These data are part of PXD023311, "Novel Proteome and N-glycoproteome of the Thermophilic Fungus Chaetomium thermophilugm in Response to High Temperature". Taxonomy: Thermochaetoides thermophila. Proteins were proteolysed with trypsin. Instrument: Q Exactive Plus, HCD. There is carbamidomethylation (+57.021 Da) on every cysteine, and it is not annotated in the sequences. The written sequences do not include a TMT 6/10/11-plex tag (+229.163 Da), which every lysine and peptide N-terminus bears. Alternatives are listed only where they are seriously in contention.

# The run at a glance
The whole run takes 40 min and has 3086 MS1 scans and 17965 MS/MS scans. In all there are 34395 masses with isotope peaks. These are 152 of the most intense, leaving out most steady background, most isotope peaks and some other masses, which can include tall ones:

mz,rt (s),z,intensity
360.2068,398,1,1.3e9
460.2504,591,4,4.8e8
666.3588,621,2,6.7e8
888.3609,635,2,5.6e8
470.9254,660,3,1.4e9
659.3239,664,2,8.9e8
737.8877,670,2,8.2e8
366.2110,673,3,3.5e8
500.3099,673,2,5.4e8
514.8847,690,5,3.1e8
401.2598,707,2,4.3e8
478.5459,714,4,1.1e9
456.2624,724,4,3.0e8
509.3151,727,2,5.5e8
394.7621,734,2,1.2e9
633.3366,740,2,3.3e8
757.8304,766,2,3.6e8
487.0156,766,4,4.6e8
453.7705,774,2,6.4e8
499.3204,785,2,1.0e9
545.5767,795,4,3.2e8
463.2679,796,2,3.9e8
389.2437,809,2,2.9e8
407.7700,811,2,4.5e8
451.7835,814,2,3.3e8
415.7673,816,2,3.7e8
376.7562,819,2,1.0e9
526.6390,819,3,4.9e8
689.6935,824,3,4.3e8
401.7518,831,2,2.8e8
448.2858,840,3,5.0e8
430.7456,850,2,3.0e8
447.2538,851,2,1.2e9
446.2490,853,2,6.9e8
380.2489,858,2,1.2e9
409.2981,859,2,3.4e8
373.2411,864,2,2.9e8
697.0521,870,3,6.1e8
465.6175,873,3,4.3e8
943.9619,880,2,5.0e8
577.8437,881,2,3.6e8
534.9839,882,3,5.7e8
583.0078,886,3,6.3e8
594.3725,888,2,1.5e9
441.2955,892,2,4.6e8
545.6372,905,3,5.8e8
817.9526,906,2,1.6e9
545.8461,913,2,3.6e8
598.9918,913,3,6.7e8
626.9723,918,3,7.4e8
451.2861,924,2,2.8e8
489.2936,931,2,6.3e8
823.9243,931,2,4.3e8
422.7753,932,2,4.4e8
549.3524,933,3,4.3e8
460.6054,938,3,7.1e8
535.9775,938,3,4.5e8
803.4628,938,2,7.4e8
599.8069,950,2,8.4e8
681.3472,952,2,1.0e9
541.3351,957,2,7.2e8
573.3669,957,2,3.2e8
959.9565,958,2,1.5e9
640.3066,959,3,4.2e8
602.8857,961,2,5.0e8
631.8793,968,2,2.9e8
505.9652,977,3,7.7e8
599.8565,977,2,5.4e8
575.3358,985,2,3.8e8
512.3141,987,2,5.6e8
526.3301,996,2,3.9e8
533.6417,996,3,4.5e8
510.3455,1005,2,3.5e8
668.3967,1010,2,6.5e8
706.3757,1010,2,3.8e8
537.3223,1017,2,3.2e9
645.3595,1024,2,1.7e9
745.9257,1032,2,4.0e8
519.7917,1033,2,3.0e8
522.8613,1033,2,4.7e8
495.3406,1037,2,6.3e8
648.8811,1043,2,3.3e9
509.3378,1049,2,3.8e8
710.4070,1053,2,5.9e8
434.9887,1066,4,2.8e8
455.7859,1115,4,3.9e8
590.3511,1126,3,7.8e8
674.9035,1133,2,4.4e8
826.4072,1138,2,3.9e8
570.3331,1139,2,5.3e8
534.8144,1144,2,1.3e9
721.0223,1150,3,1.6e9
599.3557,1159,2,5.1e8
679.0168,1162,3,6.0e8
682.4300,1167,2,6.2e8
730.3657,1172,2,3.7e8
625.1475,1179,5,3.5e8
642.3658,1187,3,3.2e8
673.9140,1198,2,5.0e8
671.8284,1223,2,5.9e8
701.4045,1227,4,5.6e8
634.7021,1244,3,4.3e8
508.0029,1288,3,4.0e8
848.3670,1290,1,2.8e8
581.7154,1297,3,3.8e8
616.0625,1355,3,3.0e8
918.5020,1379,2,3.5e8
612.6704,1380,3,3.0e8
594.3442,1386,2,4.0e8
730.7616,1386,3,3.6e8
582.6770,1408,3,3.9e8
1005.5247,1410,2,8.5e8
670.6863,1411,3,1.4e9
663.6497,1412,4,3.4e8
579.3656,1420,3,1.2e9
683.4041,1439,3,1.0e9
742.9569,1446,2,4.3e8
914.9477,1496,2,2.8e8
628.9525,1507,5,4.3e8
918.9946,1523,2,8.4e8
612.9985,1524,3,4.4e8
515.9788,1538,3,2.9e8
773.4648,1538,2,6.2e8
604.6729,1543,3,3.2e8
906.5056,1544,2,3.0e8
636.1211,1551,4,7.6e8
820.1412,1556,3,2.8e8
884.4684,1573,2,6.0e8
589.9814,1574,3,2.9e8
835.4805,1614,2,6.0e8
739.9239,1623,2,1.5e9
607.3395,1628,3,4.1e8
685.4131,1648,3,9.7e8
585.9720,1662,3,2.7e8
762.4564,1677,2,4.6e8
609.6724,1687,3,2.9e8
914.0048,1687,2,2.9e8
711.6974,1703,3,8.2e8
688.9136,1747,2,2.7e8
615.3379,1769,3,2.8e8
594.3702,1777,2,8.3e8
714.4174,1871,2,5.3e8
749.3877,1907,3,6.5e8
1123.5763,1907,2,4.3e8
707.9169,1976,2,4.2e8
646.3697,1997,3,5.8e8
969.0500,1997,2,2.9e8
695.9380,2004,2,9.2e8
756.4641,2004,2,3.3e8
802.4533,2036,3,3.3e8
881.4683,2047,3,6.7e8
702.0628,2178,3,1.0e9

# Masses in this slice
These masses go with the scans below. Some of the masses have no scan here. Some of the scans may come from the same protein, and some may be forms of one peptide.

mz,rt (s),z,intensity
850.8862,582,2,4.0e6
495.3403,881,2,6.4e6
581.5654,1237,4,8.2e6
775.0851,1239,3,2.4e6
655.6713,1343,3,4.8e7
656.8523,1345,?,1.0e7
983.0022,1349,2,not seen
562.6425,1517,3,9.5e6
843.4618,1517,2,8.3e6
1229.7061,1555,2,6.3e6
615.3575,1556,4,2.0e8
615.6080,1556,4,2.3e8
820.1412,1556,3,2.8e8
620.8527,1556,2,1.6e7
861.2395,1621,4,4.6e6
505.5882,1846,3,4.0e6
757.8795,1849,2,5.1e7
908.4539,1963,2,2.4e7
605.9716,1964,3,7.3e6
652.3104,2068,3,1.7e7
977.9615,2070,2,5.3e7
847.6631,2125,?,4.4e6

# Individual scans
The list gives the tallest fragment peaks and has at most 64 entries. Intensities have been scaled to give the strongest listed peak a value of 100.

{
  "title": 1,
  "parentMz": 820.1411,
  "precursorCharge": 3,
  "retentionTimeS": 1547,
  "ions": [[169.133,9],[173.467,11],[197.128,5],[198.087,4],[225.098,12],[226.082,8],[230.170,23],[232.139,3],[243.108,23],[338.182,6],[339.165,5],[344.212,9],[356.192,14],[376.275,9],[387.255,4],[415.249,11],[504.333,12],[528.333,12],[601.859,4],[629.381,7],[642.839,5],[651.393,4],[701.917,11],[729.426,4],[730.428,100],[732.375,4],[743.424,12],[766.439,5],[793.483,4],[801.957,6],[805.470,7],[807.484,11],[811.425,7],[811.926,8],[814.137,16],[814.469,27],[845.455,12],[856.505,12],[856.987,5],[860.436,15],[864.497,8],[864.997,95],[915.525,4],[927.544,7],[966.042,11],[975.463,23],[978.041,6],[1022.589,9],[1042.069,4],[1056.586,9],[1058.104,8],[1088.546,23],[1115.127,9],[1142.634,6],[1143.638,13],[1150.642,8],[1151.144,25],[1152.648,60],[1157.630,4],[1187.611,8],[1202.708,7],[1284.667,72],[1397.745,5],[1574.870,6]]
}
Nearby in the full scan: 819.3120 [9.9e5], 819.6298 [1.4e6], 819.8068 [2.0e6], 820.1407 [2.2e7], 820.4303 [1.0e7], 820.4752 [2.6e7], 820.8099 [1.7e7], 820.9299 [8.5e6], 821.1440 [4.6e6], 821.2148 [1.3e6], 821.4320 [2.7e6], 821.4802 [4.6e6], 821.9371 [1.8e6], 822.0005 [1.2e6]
Matched peaks:
- y1, 376.275
- y2, 504.333
- y4, 730.428
- y5, 845.455
- y6, 1202.708
- y6^2+, 601.859
- y7^2+, 651.393
- y8^2+, 701.917
- y9^2+, 766.439
- y10^2+, 801.957
- y12^2+, 915.525
- y13^2+, 966.042
- y14^2+, 1022.589
- y15^2+, 1058.104
- b1, 344.212
- b2, 415.249
- b3, 528.333
- b4, 629.381
- b5, 743.424
- b6, 856.505
- b7, 927.544
- b8, 1056.586
- b9, 1157.630
- b11^2+, 807.484
- b12^2+, 864.997
- b14^2+, 978.041
- b15^2+, 1042.069
- a2, 387.255
- parent-H2O^3+, 814.137
- parent-NH3^3+, 814.469
- tag ion, 230.170
Assignment: NALTNLAETVKDPEQK (secure)
Protein: UTP--glucose-1-phosphate uridylyltransferase (CTHT_0053750, G0SBJ0, Chaetomium thermophilum)

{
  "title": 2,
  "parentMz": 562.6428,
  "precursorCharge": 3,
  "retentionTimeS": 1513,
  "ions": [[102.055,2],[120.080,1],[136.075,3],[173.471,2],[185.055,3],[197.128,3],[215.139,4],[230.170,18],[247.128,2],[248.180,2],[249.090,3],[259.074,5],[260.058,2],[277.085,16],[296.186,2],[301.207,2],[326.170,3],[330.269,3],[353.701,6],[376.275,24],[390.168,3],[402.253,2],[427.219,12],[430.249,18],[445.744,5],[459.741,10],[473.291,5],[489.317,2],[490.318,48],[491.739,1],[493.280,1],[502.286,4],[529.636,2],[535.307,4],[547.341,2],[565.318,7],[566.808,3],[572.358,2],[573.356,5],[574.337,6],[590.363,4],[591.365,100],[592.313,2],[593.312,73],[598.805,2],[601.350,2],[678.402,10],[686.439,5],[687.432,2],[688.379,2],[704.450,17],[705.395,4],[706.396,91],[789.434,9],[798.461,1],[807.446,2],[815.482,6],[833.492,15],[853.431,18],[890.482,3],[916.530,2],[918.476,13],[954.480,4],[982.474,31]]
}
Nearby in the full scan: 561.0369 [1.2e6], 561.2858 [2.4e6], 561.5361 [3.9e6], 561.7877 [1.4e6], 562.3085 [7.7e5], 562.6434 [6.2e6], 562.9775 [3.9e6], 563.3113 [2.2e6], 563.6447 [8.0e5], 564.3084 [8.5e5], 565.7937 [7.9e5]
Matched peaks:
- y1, 376.275
- y2, 490.318
- y3, 591.365
- y3^2+, 296.186
- y4, 704.450
- y5, 833.492
- b1, 301.207
- b2, 430.249
- b3, 593.312
- b4, 706.396
- b5, 853.431
- b6, 982.474
- y2-NH3, 473.291
- y3-H2O, 573.356
- y3-NH3, 574.337
- y4-H2O, 686.439
- y5-H2O, 815.482
- y6-CH4SO, 916.530
- b4-H2O, 688.379
- b5-CH4SO, 789.434
- b6-CH4SO, 918.476
- a2, 402.253
- a3, 565.318
- a4, 678.402
- a6, 954.480
- internal-LT-H2O, 197.128
- internal-LT, 215.139
- internal-M(ox)E-CO, 249.090
- internal-M(ox)E-H2O, 259.074
- internal-M(ox)E, 277.085
- internal-IM(ox)E, 390.168
- imm(E), 102.055
- imm(Y), 136.075
- tag ion, 230.170
Assignment: AEYIM(ox)ELTNK (secure)
Protein: UTP--glucose-1-phosphate uridylyltransferase (CTHT_0053750, G0SBJ0, Chaetomium thermophilum)

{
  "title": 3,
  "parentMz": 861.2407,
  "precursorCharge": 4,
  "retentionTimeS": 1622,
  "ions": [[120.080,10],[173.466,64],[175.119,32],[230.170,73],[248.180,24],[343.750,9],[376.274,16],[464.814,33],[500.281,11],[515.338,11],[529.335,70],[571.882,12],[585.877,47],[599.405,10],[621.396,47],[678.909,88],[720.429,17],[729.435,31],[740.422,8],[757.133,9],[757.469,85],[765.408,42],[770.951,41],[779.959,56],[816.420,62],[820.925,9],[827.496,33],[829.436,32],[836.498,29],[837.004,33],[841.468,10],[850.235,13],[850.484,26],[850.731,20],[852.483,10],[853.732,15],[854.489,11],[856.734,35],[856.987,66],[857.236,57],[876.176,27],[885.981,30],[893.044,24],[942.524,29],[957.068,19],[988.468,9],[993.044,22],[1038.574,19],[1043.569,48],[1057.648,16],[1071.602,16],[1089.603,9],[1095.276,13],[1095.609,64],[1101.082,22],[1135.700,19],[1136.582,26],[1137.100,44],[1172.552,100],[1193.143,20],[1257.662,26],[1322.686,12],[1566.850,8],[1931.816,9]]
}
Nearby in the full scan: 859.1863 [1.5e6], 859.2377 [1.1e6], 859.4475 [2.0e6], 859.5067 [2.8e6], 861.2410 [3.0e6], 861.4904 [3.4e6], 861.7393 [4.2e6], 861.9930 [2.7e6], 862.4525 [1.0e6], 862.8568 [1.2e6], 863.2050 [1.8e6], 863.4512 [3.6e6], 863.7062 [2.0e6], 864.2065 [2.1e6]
Matched peaks:
- y1, 175.119
- y4, 500.281
- y7, 816.420
- y9, 988.468
- y11, 1172.552
- y12^2+, 765.408
- y13^2+, 829.436
- y14^2+, 885.981
- y15^2+, 942.524
- y16^2+, 993.044
- y17^2+, 1043.569
- y18^2+, 1101.082
- y20^2+, 1193.143
- y21^2+, 1257.662
- y24^3+, 1038.574
- b2^2+, 343.750
- b4^2+, 464.814
- b5^2+, 529.335
- b6^2+, 585.877
- b7^2+, 621.396
- b8^2+, 678.909
- b9^2+, 729.435
- b10^2+, 779.959
- b11^2+, 836.498
- b12^2+, 893.044
- b13^2+, 957.068
- b14^2+, 1135.700
- b14^3+, 757.469
- b18^3+, 876.176
- y13-NH3^2+, 820.925
- b9-H2O^2+, 720.429
- b10-H2O^2+, 770.951
- b11-H2O^2+, 827.496
- parent-H2O^4+, 856.734
- parent-NH3^4+, 856.987
- internal-LQK, 599.405
- tag ion, 230.170
- b11^2+ isotope, 837.004
- parent-NH3^4+ isotope, 857.236
Assignment: VKLEEIADTTLLQKPSGDTQSPVER (secure)
Protein: DNA-directed DNA polymerase (CTHT_0061470, G0SFB6, Chaetomium thermophilum)

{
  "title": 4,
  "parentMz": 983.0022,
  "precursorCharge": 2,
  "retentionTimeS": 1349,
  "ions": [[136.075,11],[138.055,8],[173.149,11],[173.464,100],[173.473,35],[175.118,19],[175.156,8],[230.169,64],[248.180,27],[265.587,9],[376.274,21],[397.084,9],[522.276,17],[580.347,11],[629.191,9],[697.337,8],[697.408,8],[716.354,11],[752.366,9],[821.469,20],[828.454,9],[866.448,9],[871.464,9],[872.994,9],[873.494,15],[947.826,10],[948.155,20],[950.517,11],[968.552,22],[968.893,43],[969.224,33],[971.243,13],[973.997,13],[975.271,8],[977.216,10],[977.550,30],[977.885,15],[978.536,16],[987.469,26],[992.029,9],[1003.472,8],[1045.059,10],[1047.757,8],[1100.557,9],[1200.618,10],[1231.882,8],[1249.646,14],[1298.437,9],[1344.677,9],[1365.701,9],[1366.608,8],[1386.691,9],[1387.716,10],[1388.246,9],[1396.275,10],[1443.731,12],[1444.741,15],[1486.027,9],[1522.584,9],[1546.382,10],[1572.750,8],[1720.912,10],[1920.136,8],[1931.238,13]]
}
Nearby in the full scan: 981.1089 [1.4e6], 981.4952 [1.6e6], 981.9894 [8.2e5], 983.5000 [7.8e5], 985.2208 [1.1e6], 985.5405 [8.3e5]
Matched peaks:
- y1, 175.118
- y6, 752.366
- y8, 978.536
- y11, 1249.646
- y12, 1386.691
- y13, 1443.731
- b2, 522.276
- b4, 716.354
- b7, 987.469
- b8, 1100.557
- parent-H2O^2+, 973.997
- imm(Y), 136.075
- tag ion, 230.169
- y13 isotope, 1444.741
Assignment: YEGHGVDILTFNQSR (secure)
Protein: UTP--glucose-1-phosphate uridylyltransferase (CTHT_0053750, G0SBJ0, Chaetomium thermophilum)

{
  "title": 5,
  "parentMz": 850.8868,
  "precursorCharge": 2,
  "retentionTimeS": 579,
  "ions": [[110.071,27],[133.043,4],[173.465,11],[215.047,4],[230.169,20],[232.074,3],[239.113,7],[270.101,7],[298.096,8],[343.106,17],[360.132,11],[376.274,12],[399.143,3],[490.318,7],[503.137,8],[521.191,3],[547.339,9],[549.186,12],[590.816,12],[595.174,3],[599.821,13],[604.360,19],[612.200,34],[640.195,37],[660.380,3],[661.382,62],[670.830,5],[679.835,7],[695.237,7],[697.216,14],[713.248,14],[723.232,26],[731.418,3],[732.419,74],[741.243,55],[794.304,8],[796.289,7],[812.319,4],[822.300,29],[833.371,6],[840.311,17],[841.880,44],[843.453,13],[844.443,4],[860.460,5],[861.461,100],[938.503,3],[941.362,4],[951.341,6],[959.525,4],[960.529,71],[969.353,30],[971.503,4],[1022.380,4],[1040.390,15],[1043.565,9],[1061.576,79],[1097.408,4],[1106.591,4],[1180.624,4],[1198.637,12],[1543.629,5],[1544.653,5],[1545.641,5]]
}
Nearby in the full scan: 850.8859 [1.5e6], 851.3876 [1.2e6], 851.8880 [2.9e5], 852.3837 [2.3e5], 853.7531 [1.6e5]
Matched peaks: none made
Assignment: unassigned

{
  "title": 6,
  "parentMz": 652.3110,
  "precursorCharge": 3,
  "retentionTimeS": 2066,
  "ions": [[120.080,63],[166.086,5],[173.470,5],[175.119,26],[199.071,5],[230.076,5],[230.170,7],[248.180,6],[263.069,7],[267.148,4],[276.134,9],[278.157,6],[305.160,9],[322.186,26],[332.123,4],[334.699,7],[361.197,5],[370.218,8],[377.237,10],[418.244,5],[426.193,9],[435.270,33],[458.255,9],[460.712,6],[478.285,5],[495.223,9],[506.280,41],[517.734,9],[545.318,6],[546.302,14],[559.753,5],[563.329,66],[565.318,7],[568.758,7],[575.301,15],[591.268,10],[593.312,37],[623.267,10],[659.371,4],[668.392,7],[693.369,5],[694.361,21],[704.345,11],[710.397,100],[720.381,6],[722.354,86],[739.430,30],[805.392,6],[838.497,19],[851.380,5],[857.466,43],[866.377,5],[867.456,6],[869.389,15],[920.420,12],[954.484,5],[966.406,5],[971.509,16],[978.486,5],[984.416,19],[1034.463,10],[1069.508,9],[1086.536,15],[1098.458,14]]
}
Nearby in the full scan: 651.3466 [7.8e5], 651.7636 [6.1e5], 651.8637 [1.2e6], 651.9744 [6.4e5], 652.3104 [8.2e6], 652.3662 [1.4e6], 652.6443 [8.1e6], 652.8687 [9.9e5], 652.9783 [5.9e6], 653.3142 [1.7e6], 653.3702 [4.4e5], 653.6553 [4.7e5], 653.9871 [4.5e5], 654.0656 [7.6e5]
Matched peaks:
- y1, 175.119
- y2, 322.186
- y3, 435.270
- y4, 563.329
- y5, 710.397
- y6, 857.466
- y7, 971.509
- y8, 1086.536
- b1, 377.237
- b2, 506.280
- b3, 593.312
- b4, 722.354
- b5, 869.389
- b6, 984.416
- b7, 1098.458
- y2-NH3, 305.160
- y3-NH3, 418.244
- y4-H2O, 545.318
- y4-NH3, 546.302
- y5-NH3, 693.369
- y7-NH3, 954.484
- y8-NH3, 1069.508
- b3-H2O, 575.301
- b4-H2O, 704.345
- b5-CH4SO, 805.392
- b5-H2O, 851.380
- b6-CH4SO, 920.420
- b6-H2O, 966.406
- b7-CH4SO, 1034.463
- a2, 478.285
- a3, 565.318
- a4, 694.361
- internal-DN, 230.076
- internal-M(ox)D, 263.069
- internal-FQ, 276.134
- imm(F), 120.080
- tag ion, 230.170
Assignment: FESEM(ox)DNFFQLFR (secure)
Protein: UTP--glucose-1-phosphate uridylyltransferase (CTHT_0053750, G0SBJ0, Chaetomium thermophilum)

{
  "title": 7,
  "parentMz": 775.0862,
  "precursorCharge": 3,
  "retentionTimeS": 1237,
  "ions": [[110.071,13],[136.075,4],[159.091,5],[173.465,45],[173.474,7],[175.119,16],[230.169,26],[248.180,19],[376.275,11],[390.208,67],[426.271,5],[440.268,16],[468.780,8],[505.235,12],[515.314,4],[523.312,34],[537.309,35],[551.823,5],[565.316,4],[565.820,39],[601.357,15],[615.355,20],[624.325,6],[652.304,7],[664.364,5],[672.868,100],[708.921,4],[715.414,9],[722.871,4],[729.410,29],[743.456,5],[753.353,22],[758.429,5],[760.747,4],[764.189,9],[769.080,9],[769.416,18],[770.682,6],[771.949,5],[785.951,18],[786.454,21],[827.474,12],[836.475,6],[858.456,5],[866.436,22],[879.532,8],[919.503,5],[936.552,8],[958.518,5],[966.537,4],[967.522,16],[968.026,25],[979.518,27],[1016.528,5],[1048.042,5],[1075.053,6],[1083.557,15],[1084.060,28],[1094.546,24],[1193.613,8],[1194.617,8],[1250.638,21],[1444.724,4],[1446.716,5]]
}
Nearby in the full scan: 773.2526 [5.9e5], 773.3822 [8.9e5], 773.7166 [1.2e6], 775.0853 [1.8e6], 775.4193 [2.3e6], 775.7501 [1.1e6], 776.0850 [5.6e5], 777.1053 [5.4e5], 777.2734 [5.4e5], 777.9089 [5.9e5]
Matched peaks:
- y1, 175.119
- y3, 390.208
- y4, 505.235
- y5, 652.304
- y6, 753.353
- y7, 866.436
- y8, 979.518
- y9, 1094.546
- y10, 1193.613
- y11, 1250.638
- y13, 1444.724
- b3, 879.532
- b3^2+, 440.268
- b4, 936.552
- b4^2+, 468.780
- b5^2+, 537.309
- b6^2+, 565.820
- b7^2+, 615.355
- b8^2+, 672.868
- b9^2+, 729.410
- b10^2+, 785.951
- b11^2+, 836.475
- b13^2+, 967.522
- b11-H2O^2+, 827.474
- b13-H2O^2+, 958.518
- parent-H2O^3+, 769.080
- parent-NH3^3+, 769.416
- imm(H), 110.071
- imm(Y), 136.075
- tag ion, 230.169
- b10^2+ isotope, 786.454
- b13^2+ isotope, 968.026
- y10 isotope, 1194.617
Assignment: KYEGHGVDILTFN(deam)QSR (secure)
Protein: UTP--glucose-1-phosphate uridylyltransferase (CTHT_0053750, G0SBJ0, Chaetomium thermophilum)

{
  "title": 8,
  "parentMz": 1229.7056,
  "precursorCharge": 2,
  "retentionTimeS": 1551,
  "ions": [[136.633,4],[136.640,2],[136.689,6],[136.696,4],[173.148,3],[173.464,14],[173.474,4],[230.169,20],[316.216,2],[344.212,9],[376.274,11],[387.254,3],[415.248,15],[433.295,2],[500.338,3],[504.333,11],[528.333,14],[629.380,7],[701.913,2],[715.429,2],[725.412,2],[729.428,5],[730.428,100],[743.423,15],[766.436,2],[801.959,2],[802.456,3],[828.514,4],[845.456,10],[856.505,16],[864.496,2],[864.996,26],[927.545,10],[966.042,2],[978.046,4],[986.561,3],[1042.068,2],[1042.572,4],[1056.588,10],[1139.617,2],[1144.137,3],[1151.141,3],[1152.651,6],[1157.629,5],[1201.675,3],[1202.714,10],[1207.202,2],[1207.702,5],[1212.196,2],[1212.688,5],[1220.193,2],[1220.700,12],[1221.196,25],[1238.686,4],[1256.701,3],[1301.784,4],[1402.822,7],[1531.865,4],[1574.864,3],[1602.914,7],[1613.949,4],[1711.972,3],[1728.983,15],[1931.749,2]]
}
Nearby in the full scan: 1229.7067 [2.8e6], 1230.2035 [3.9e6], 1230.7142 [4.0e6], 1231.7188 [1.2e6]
The same neutral mass as scan 1, at another charge and at about the same time. Shared peaks include scan 1's y2, y4, y5, y6, y8^2+, y9^2+, y10^2+ and y13^2+.
Matched peaks:
- y1, 376.274
- y2, 504.333
- y4, 730.428
- y5, 845.456
- y6, 1202.714
- y7, 1301.784
- y8, 1402.822
- y8^2+, 701.913
- y9, 1531.865
- y9^2+, 766.436
- y10, 1602.914
- y10^2+, 801.959
- y13^2+, 966.042
- b1, 344.212
- b2, 415.248
- b3, 528.333
- b4, 629.380
- b5, 743.423
- b6, 856.505
- b7, 927.545
- b8, 1056.588
- b9, 1157.629
- b10, 1256.701
- b11, 1613.949
- b12, 1728.983
- b12^2+, 864.996
- b14^2+, 978.046
- b15^2+, 1042.068
- b5-H2O, 725.412
- b9-H2O, 1139.617
- b10-H2O, 1238.686
- b12-NH3, 1711.972
- a1, 316.216
- a2, 387.254
- a3, 500.338
- a5, 715.429
- a6, 828.514
- parent-H2O^2+, 1220.700
- parent-NH3^2+, 1221.196
- tag ion, 230.169
- y10^2+ isotope, 802.456
- b15^2+ isotope, 1042.572
Assignment: NALTNLAETVKDPEQK (secure)
Protein: UTP--glucose-1-phosphate uridylyltransferase (CTHT_0053750, G0SBJ0, Chaetomium thermophilum)

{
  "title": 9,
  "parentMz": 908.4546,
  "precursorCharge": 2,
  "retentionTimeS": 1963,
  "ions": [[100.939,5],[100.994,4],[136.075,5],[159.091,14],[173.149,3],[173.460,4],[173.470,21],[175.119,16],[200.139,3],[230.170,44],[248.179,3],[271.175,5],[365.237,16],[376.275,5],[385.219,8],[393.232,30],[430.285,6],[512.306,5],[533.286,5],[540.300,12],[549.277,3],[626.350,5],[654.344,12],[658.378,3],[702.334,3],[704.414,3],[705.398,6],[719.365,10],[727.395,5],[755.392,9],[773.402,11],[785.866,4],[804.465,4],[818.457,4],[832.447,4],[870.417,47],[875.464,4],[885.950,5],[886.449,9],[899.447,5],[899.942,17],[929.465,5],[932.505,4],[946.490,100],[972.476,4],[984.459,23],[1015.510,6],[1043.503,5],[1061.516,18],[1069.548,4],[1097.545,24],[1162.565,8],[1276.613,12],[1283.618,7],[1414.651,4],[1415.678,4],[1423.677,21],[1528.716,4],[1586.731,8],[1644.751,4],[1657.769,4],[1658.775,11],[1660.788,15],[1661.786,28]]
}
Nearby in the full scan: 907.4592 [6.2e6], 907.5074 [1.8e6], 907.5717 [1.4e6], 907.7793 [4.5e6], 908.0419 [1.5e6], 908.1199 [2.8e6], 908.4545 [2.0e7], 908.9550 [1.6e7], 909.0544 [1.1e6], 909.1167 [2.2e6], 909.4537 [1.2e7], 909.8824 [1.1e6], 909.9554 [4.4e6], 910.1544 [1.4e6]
Matched peaks:
- y1, 175.119
- y4, 533.286
- y5, 719.365
- y6, 832.447
- y7, 946.490
- y8, 1061.516
- y9, 1162.565
- y10, 1276.613
- y11, 1423.677
- b1, 393.232
- b2, 540.300
- b3, 654.344
- b4, 755.392
- b5, 870.417
- b6, 984.459
- b7, 1097.545
- b8, 1283.618
- b9, 1414.651
- b10, 1528.716
- y2-NH3, 271.175
- y3-NH3, 385.219
- y5-NH3, 702.334
- y7-NH3, 929.465
- a1, 365.237
- a2, 512.306
- a3, 626.350
- a4, 727.395
- a7, 1069.548
- parent-H2O^2+, 899.447
- parent-NH3^2+, 899.942
- imm(Y), 136.075
- imm(W), 159.091
- tag ion, 230.170
Assignment: YFNTN(deam)NIWMNLR (secure)
Protein: UTP--glucose-1-phosphate uridylyltransferase (CTHT_0053750, G0SBJ0, Chaetomium thermophilum)

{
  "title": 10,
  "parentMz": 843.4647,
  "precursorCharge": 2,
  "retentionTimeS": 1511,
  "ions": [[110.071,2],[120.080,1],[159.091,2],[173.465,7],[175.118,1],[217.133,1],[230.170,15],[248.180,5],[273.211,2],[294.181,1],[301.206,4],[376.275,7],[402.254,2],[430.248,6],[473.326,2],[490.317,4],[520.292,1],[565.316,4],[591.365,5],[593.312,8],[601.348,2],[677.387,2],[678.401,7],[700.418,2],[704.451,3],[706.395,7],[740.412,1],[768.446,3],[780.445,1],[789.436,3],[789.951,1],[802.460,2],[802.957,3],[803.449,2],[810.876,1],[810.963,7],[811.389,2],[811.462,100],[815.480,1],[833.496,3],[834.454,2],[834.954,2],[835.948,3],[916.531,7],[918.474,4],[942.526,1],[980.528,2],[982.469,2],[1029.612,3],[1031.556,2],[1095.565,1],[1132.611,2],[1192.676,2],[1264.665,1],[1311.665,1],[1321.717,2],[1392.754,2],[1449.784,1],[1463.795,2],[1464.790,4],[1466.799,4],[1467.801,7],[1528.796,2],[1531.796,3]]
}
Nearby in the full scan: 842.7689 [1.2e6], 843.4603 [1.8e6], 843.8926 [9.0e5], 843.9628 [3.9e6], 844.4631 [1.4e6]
The same neutral mass as scan 2, at another charge and at about the same time. Recurring here: that scan's b3, b4, b6, y1, y2, y3, y4 and y5.
Matched peaks:
- y1, 376.275
- y2, 490.317
- y3, 591.365
- y4, 704.451
- y5, 833.496
- y6, 980.528
- b1, 301.206
- b2, 430.248
- b3, 593.312
- b4, 706.395
- b6, 982.469
- b7, 1095.565
- y5-H2O, 815.480
- y6-CH4SO, 916.531
- y7-CH4SO, 1029.612
- y8-CH4SO, 1192.676
- y9-CH4SO, 1321.717
- b5-CH4SO, 789.436
- b6-CH4SO, 918.474
- b7-CH4SO, 1031.556
- b8-CH4SO, 1132.611
- a1, 273.211
- a2, 402.254
- a3, 565.316
- a4, 678.401
- parent-CH4SO^2+, 811.462
- parent-H2O^2+, 834.454
- parent-NH3^2+, 834.954
- tag ion, 230.170
Assignment: AEYIM(ox)ELTNK (secure)
Protein: UTP--glucose-1-phosphate uridylyltransferase (CTHT_0053750, G0SBJ0, Chaetomium thermophilum)

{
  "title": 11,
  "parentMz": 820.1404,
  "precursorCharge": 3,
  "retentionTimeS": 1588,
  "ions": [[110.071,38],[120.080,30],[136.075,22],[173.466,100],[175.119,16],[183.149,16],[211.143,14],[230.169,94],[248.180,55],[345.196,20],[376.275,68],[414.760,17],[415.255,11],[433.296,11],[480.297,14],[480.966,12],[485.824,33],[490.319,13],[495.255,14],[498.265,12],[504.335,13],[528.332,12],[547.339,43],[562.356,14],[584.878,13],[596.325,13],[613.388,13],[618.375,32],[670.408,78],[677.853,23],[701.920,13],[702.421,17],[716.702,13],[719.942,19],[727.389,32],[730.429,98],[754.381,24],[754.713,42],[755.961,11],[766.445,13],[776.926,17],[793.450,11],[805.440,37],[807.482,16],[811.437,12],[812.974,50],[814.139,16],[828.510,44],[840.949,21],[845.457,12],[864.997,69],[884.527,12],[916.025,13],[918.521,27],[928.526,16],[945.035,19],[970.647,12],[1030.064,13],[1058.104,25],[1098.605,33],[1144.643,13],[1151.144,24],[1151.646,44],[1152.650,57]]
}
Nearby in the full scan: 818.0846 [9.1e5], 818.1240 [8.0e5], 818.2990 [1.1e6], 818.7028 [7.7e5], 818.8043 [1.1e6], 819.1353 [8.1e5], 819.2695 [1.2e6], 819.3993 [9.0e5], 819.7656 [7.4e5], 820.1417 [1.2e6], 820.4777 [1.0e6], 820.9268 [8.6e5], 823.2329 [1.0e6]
Same precursor as scan 1. Recurring here: scan 1's b12^2+, y1, y2, y4, y5, y8^2+, y9^2+ and y15^2+.
Matched peaks:
- y1, 376.275
- y2, 504.335
- y4, 730.429
- y5, 845.457
- y8^2+, 701.920
- y9^2+, 766.445
- y15^2+, 1058.104
- b2, 415.255
- b3, 528.332
- b11^2+, 807.482
- b12^2+, 864.997
- y10-NH3^2+, 793.450
- parent-H2O^3+, 814.139
- tag ion, 230.169
- y8^2+ isotope, 702.421
Assignment: NALTNLAETVKDPEQK (secure)
Protein: UTP--glucose-1-phosphate uridylyltransferase (CTHT_0053750, G0SBJ0, Chaetomium thermophilum)

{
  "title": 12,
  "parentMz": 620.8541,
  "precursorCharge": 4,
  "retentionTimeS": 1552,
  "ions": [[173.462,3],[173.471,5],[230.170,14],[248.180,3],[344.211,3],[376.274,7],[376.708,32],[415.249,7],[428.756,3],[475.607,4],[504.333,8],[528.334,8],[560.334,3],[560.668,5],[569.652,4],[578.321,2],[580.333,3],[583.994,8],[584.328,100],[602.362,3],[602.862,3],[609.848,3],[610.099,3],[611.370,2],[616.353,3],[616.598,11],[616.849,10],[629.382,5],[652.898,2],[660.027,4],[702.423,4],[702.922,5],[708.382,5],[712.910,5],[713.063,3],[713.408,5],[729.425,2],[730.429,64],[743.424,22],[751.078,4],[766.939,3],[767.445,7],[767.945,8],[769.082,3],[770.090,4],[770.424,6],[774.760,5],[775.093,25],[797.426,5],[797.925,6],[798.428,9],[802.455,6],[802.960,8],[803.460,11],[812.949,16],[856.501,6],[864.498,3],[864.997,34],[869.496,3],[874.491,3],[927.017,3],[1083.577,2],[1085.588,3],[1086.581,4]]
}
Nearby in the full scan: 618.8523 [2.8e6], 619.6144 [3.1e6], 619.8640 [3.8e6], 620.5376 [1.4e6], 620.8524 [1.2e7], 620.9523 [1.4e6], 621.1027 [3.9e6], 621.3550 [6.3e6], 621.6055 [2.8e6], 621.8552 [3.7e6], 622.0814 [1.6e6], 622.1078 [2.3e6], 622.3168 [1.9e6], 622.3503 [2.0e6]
Against scan 1, the neutral mass is about 21.99 Da heavier. The peaks in common include scan 1's b2, b3, b4, b5, b6, b12^2+, y1 and y2. Moved by the same mass, divided by the ion's charge: scan 1's y8^2+ to 712.910, y10^2+ to 812.949.
Matched peaks:
- y1, 376.274
- y2, 504.333
- y4^2+, 376.708
- y8^2+, 712.910
- y8^3+, 475.607
- y10^2+, 812.949
- y11^2+, 869.496
- y15^3+, 713.063
- b1, 344.211
- b2, 415.249
- b3, 528.334
- b4, 629.382
- b5, 743.424
- b6, 856.501
- b12^2+, 864.997
- b4-H2O, 611.370
- parent-H2O^4+, 616.353
- parent-NH3^4+, 616.598
- tag ion, 230.170
- parent-NH3^4+ isotope, 616.849
- y8^2+ isotope, 713.408
Assignment: NALTNLAETVKDPEQK, carrying a sodium ion in place of a proton (+21.982 Da) at an undetermined site (probable)
Protein: UTP--glucose-1-phosphate uridylyltransferase (CTHT_0053750, G0SBJ0, Chaetomium thermophilum)

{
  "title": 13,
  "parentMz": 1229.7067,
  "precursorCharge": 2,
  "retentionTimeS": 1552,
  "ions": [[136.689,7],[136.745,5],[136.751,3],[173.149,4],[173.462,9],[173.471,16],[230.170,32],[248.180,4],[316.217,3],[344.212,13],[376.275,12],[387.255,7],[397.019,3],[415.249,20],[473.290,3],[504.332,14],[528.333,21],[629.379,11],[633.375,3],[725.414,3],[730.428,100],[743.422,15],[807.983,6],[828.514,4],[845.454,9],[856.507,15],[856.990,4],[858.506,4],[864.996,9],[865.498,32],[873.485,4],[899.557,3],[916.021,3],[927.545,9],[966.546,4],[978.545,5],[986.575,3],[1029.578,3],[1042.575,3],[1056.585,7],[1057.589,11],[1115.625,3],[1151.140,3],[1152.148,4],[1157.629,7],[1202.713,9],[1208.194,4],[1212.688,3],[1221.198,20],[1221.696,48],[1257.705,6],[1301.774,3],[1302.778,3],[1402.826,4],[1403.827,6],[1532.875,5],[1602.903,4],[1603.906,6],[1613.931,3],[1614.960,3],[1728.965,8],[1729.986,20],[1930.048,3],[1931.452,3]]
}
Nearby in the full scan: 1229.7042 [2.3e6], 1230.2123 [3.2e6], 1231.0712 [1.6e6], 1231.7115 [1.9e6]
Same neutral mass as scan 11, in a different charge state. The peaks in common include that scan's b2, b3, b12^2+, y1, y2, y4 and y5.
Matched peaks:
- y1, 376.275
- y2, 504.332
- y3, 633.375
- y4, 730.428
- y5, 845.454
- y6, 1202.713
- y7, 1301.774
- y8, 1402.826
- y10, 1602.903
- b1, 344.212
- b2, 415.249
- b3, 528.333
- b4, 629.379
- b5, 743.422
- b6, 856.507
- b7, 927.545
- b8, 1056.585
- b9, 1157.629
- b12^2+, 864.996
- b5-H2O, 725.414
- a1, 316.217
- a2, 387.255
- a6, 828.514
- parent-NH3^2+, 1221.198
- internal-KD, 473.290
- tag ion, 230.170
- parent-NH3^2+ isotope, 1221.696
- y7 isotope, 1302.778
- y8 isotope, 1403.827
- y10 isotope, 1603.906
Assignment: NALTNLAETVKDPEQK (secure)
Protein: UTP--glucose-1-phosphate uridylyltransferase (CTHT_0053750, G0SBJ0, Chaetomium thermophilum)

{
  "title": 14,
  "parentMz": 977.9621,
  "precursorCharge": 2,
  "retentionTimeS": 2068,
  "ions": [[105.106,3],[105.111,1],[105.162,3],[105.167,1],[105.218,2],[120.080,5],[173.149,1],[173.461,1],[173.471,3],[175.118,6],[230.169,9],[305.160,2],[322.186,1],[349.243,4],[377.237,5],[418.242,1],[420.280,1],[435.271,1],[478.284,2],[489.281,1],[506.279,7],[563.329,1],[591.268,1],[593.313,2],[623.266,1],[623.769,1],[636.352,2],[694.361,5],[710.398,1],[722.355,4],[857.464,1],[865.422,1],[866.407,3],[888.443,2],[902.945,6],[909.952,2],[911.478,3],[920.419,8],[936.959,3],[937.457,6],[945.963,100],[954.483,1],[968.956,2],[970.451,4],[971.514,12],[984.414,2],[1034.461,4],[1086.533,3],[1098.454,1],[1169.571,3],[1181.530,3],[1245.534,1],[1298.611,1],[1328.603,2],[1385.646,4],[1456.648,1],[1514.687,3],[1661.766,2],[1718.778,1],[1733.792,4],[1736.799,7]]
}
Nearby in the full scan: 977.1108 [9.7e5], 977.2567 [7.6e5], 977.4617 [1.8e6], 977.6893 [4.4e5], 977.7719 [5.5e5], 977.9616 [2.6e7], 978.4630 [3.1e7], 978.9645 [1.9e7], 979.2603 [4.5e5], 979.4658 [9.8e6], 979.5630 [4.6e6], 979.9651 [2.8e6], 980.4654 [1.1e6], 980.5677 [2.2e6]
The same neutral mass as scan 6, in a different charge state and at about the same time. Shared peaks include that scan's y1, y2, y3, y4, y5, y6, y7 and y8.
Matched peaks:
- y1, 175.118
- y2, 322.186
- y3, 435.271
- y4, 563.329
- y5, 710.398
- y6, 857.464
- y7, 971.514
- y8, 1086.533
- b1, 377.237
- b2, 506.279
- b3, 593.313
- b4, 722.355
- b6, 984.414
- b7, 1098.454
- b8, 1245.534
- y2-NH3, 305.160
- y3-NH3, 418.242
- y7-NH3, 954.483
- y9-CH4SO, 1169.571
- y10-CH4SO, 1298.611
- y11-CH4SO, 1385.646
- y12-CH4SO, 1514.687
- b6-CH4SO, 920.419
- b7-CH4SO, 1034.461
- b8-CH4SO, 1181.530
- b9-CH4SO, 1328.603
- b10-CH4SO, 1456.648
- a1, 349.243
- a2, 478.284
- a4, 694.361
- parent-CH4SO^2+, 945.963
- parent-H2O^2+, 968.956
- imm(F), 120.080
- tag ion, 230.169
Assignment: FESEM(ox)DNFFQLFR (secure)
Protein: UTP--glucose-1-phosphate uridylyltransferase (CTHT_0053750, G0SBJ0, Chaetomium thermophilum)

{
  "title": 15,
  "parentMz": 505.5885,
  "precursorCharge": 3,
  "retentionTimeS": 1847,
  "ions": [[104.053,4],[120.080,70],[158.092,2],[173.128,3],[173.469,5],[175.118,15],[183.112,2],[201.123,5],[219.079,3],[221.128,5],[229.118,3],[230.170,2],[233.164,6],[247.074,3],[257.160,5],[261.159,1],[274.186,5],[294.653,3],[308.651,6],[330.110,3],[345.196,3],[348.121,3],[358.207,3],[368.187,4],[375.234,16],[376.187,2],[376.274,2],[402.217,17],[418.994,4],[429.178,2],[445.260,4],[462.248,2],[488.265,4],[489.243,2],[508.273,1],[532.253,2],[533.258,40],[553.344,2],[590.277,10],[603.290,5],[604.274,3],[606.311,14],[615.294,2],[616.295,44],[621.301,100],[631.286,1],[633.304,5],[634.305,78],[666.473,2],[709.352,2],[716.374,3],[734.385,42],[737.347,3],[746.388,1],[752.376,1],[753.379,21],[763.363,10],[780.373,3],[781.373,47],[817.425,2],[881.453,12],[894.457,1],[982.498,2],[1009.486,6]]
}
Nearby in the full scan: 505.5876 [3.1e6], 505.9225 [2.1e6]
Matched peaks:
- y1, 175.118
- y2, 274.186
- y3, 375.234
- y5, 621.301
- y6, 734.385
- y7, 881.453
- y8, 982.498
- b1, 345.196
- b2, 402.217
- b3, 533.258
- b4, 634.305
- b5, 781.373
- b6, 894.457
- b7, 1009.486
- y1-NH3, 158.092
- y2-NH3, 257.160
- y3-NH3, 358.207
- y4-H2O, 488.265
- y4-NH3, 489.243
- y5-H2O, 603.290
- y5-NH3, 604.274
- y6-H2O, 716.374
- b4-H2O, 616.295
- b5-H2O, 763.363
- a4, 606.311
- a5, 753.379
- internal-TV-CO, 173.128
- internal-TV-H2O, 183.112
- internal-TV, 201.123
- internal-DM-CO, 219.079
- internal-LD, 229.118
- internal-FL-CO, 233.164
- internal-DM, 247.074
- internal-FL, 261.159
- internal-DMT-H2O, 330.110
- internal-DMT, 348.121
- internal-FLD, 376.187
- imm(M), 104.053
- imm(F), 120.080
- tag ion, 230.170
Assignment: DGMTFLDMTVR (secure)
Protein: UTP--glucose-1-phosphate uridylyltransferase (CTHT_0053750, G0SBJ0, Chaetomium thermophilum)

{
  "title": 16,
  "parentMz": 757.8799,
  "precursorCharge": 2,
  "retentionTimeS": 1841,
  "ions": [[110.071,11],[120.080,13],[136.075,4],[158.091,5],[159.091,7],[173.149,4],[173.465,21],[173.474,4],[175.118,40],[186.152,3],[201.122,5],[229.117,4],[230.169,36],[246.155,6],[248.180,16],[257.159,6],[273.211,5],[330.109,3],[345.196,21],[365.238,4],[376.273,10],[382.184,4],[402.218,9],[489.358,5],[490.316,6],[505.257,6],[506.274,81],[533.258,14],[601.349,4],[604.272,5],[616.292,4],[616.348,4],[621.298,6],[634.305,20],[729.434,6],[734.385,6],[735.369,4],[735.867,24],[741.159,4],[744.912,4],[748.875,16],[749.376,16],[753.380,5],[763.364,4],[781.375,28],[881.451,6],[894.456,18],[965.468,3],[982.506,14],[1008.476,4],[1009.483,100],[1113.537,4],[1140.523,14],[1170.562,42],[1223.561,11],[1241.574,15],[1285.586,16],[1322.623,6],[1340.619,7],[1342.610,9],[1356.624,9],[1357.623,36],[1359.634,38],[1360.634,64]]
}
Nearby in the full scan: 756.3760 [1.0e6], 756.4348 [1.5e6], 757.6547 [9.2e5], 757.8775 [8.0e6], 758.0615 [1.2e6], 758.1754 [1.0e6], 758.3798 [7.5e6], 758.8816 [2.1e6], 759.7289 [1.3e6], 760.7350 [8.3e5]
Same neutral mass as scan 15, at another charge and at about the same time. Recurring here: scan 15's b5, b6, b7, y1, y5, y6, y7 and y8.
Matched peaks:
- y1, 175.118
- y4, 506.274
- y5, 621.298
- y6, 734.385
- y7, 881.451
- y8, 982.506
- y9, 1113.537
- y10, 1170.562
- b1, 345.196
- b2, 402.218
- b3, 533.258
- b4, 634.305
- b5, 781.375
- b6, 894.456
- b7, 1009.483
- b8, 1140.523
- b9, 1241.574
- y1-NH3, 158.091
- y2-NH3, 257.159
- y5-NH3, 604.272
- y8-NH3, 965.468
- b4-H2O, 616.292
- b5-H2O, 763.364
- b9-H2O, 1223.561
- b10-H2O, 1322.623
- a3, 505.257
- a5, 753.380
- parent-H2O^2+, 748.875
- internal-TV, 201.122
- internal-LD, 229.117
- imm(F), 120.080
- tag ion, 230.169
- parent-H2O^2+ isotope, 749.376
Assignment: DGMTFLDMTVR (secure)
Protein: UTP--glucose-1-phosphate uridylyltransferase (CTHT_0053750, G0SBJ0, Chaetomium thermophilum)

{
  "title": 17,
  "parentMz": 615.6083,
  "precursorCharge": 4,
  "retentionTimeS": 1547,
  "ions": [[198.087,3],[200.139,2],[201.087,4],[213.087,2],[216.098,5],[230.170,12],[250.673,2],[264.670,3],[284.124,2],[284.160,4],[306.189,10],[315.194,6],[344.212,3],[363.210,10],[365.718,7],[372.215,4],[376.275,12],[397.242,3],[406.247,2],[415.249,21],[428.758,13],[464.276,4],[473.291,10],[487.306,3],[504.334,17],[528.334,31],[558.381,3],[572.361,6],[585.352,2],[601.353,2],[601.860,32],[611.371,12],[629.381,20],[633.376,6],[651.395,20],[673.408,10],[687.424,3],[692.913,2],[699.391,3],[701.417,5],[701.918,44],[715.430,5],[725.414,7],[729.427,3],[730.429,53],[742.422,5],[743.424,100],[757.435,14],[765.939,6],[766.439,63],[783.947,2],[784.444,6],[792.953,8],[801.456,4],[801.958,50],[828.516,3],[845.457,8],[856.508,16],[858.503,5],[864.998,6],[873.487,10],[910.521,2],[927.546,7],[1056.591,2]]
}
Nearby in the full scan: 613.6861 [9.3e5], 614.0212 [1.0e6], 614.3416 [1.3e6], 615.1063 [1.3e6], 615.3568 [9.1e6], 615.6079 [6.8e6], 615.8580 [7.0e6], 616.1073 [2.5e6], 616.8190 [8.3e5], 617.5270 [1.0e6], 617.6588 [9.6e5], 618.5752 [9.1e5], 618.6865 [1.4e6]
Matched peaks:
- y1, 376.275
- y2, 504.334
- y3, 633.376
- y4, 730.429
- y4^2+, 365.718
- y5, 845.457
- y6^2+, 601.860
- y7^2+, 651.395
- y8^2+, 701.918
- y9^2+, 766.439
- y10^2+, 801.958
- y11^2+, 858.503
- b1, 344.212
- b2, 415.249
- b3, 528.334
- b4, 629.381
- b5, 743.424
- b6, 856.508
- b7, 927.546
- b8, 1056.591
- b12^2+, 864.998
- y2-NH3, 487.306
- y8-H2O^2+, 692.913
- y9-H2O^2+, 757.435
- y10-H2O^2+, 792.953
- b2-H2O, 397.242
- b4-H2O, 611.371
- b5-H2O, 725.414
- b7-NH3, 910.521
- a5, 715.430
- a6, 828.516
- internal-TN-H2O, 198.087
- internal-AE, 201.087
- internal-DP, 213.087
- internal-TN, 216.098
- internal-KD, 473.291
- internal-TVK, 558.381
- internal-VKD, 572.361
- internal-TVKD, 673.408
- internal-ETVK, 687.424
- internal-KDPE, 699.391
- tag ion, 230.170
Assignment: NALTNLAETVKDPEQK selected as M+1 (secure)
Protein: UTP--glucose-1-phosphate uridylyltransferase (CTHT_0053750, G0SBJ0, Chaetomium thermophilum)

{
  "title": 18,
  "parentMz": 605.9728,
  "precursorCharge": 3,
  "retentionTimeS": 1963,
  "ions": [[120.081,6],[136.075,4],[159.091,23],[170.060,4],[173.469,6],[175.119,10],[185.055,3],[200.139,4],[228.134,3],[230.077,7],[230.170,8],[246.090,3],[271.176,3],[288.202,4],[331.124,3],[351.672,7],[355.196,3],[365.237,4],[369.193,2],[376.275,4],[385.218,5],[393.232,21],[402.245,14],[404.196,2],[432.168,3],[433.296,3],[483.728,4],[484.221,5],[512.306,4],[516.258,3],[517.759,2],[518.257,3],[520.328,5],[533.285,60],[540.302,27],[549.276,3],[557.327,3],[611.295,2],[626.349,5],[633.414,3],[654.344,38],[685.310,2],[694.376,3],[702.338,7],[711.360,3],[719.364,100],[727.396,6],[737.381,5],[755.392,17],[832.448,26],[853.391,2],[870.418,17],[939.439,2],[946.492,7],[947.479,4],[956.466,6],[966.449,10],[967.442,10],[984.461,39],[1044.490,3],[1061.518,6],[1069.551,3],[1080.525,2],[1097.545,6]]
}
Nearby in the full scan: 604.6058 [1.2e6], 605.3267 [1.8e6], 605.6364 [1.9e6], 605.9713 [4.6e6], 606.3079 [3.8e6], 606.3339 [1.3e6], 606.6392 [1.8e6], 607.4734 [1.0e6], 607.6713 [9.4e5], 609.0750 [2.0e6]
The same neutral mass as scan 9, in a different charge state and at about the same time. The peaks in common include scan 9's b6, b7, y1, y4, y5, y6, y7 and y8.
Matched peaks:
- y1, 175.119
- y2, 288.202
- y3, 402.245
- y4, 533.285
- y5, 719.364
- y6, 832.448
- y7, 946.492
- y8, 1061.518
- b1, 393.232
- b2, 540.302
- b3, 654.344
- b4, 755.392
- b5, 870.418
- b6, 984.461
- b7, 1097.545
- y2-NH3, 271.176
- y3-NH3, 385.218
- y4-NH3, 516.258
- y5-NH3, 702.338
- y5-NH3^2+, 351.672
- y8-NH3, 1044.490
- b4-H2O, 737.381
- b5-NH3, 853.391
- b6-H2O, 966.449
- b6-NH3, 967.442
- b7-NH3, 1080.525
- a1, 365.237
- a2, 512.306
- a3, 626.349
- a4, 727.396
- a6, 956.466
- a7, 1069.551
- internal-NI-CO, 200.139
- internal-NI, 228.134
- internal-N(deam)N, 230.077
- internal-MN, 246.090
- internal-NTN(deam), 331.124
- internal-WMN, 432.168
- imm(F), 120.081
- imm(Y), 136.075
- imm(W), 159.091
- tag ion, 230.170
Assignment: YFNTN(deam)NIWMNLR (secure)
Protein: UTP--glucose-1-phosphate uridylyltransferase (CTHT_0053750, G0SBJ0, Chaetomium thermophilum)

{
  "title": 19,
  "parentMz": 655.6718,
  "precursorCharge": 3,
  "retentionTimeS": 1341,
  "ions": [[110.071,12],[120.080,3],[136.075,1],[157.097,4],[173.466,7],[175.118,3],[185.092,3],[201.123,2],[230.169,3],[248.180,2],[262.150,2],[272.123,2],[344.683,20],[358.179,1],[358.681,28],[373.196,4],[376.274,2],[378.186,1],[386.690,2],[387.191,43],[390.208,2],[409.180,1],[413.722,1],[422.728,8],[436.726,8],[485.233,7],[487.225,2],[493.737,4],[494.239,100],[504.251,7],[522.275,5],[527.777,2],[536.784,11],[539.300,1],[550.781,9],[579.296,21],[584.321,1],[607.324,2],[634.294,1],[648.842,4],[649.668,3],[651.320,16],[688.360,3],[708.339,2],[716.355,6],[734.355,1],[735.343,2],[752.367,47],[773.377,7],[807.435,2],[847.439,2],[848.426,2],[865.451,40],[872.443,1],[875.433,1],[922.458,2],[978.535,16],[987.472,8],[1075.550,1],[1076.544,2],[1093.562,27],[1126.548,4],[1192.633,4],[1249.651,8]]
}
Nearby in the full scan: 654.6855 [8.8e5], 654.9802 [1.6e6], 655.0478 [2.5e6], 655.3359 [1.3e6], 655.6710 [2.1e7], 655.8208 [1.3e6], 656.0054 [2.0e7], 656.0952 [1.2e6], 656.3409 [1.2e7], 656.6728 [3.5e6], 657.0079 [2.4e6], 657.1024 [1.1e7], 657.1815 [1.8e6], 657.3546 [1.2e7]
The same neutral mass as scan 4, in a different charge state and at about the same time. The peaks in common include that scan's b2, b4, b7, y1, y6, y8 and y11.
Matched peaks:
- y1, 175.118
- y2, 262.150
- y3, 390.208
- y4, 504.251
- y5, 651.320
- y6, 752.367
- y7, 865.451
- y8, 978.535
- y9, 1093.562
- y10, 1192.633
- y11, 1249.651
- b2, 522.275
- b3, 579.296
- b4, 716.355
- b4^2+, 358.681
- b5, 773.377
- b5^2+, 387.191
- b6, 872.443
- b6^2+, 436.726
- b7, 987.472
- b7^2+, 494.239
- b8^2+, 550.781
- b9^2+, 607.324
- y4-NH3, 487.225
- y5-NH3, 634.294
- y6-H2O, 734.355
- y6-NH3, 735.343
- y7-H2O, 847.439
- y7-NH3, 848.426
- y9-H2O, 1075.550
- y9-NH3, 1076.544
- b5-H2O^2+, 378.186
- b7-H2O^2+, 485.233
- b10-H2O^2+, 648.842
- a4, 688.360
- parent-H2O^3+, 649.668
- internal-GV, 157.097
- internal-GVD, 272.123
- internal-HGVD, 409.180
- imm(H), 110.071
- imm(F), 120.080
- imm(Y), 136.075
- tag ion, 230.169
Assignment: YEGHGVDILTFNQSR (secure)
Protein: UTP--glucose-1-phosphate uridylyltransferase (CTHT_0053750, G0SBJ0, Chaetomium thermophilum)

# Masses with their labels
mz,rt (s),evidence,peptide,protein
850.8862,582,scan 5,unknown,-
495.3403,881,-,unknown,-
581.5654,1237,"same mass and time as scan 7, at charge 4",KYEGHGVDILTFN(deam)QSR,UTP--glucose-1-phosphate uridylyltransferase (G0SBJ0)
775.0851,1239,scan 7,KYEGHGVDILTFN(deam)QSR,UTP--glucose-1-phosphate uridylyltransferase (G0SBJ0)
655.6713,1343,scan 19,YEGHGVDILTFNQSR,UTP--glucose-1-phosphate uridylyltransferase (G0SBJ0)
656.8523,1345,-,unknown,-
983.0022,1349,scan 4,YEGHGVDILTFNQSR,UTP--glucose-1-phosphate uridylyltransferase (G0SBJ0)
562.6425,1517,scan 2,AEYIM(ox)ELTNK,UTP--glucose-1-phosphate uridylyltransferase (G0SBJ0)
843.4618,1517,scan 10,AEYIM(ox)ELTNK,UTP--glucose-1-phosphate uridylyltransferase (G0SBJ0)
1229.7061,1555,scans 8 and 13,NALTNLAETVKDPEQK,UTP--glucose-1-phosphate uridylyltransferase (G0SBJ0)
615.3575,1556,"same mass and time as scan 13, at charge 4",NALTNLAETVKDPEQK,UTP--glucose-1-phosphate uridylyltransferase (G0SBJ0)
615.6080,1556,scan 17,NALTNLAETVKDPEQK selected as M+1,UTP--glucose-1-phosphate uridylyltransferase (G0SBJ0)
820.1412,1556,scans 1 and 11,NALTNLAETVKDPEQK,UTP--glucose-1-phosphate uridylyltransferase (G0SBJ0)
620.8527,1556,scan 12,NALTNLAETVKDPEQK with a sodium ion in place of a proton (+21.982 Da); the site is not settled,UTP--glucose-1-phosphate uridylyltransferase (G0SBJ0)
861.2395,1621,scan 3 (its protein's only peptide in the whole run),VKLEEIADTTLLQKPSGDTQSPVER,DNA-directed DNA polymerase (G0SFB6) (rests on one peptide)
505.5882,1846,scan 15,DGMTFLDMTVR,UTP--glucose-1-phosphate uridylyltransferase (G0SBJ0)
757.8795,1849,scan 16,DGMTFLDMTVR,UTP--glucose-1-phosphate uridylyltransferase (G0SBJ0)
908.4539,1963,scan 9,YFNTN(deam)NIWMNLR,UTP--glucose-1-phosphate uridylyltransferase (G0SBJ0)
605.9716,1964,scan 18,YFNTN(deam)NIWMNLR,UTP--glucose-1-phosphate uridylyltransferase (G0SBJ0)
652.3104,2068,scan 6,FESEM(ox)DNFFQLFR,UTP--glucose-1-phosphate uridylyltransferase (G0SBJ0)
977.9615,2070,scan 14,FESEM(ox)DNFFQLFR,UTP--glucose-1-phosphate uridylyltransferase (G0SBJ0)
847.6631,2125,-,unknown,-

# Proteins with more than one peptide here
- Scans 1, 2, 4, 6, 7, 8, 9, 10, 11, 12, 13, 14, 15, 16, 17, 18 and 19: 7 peptides of UTP--glucose-1-phosphate uridylyltransferase (CTHT_0053750, G0SBJ0, Chaetomium thermophilum). These scans cover residues 131-146, 149-161, 230-240, 273-288, 365-374 and 415-426 of its 602 residues.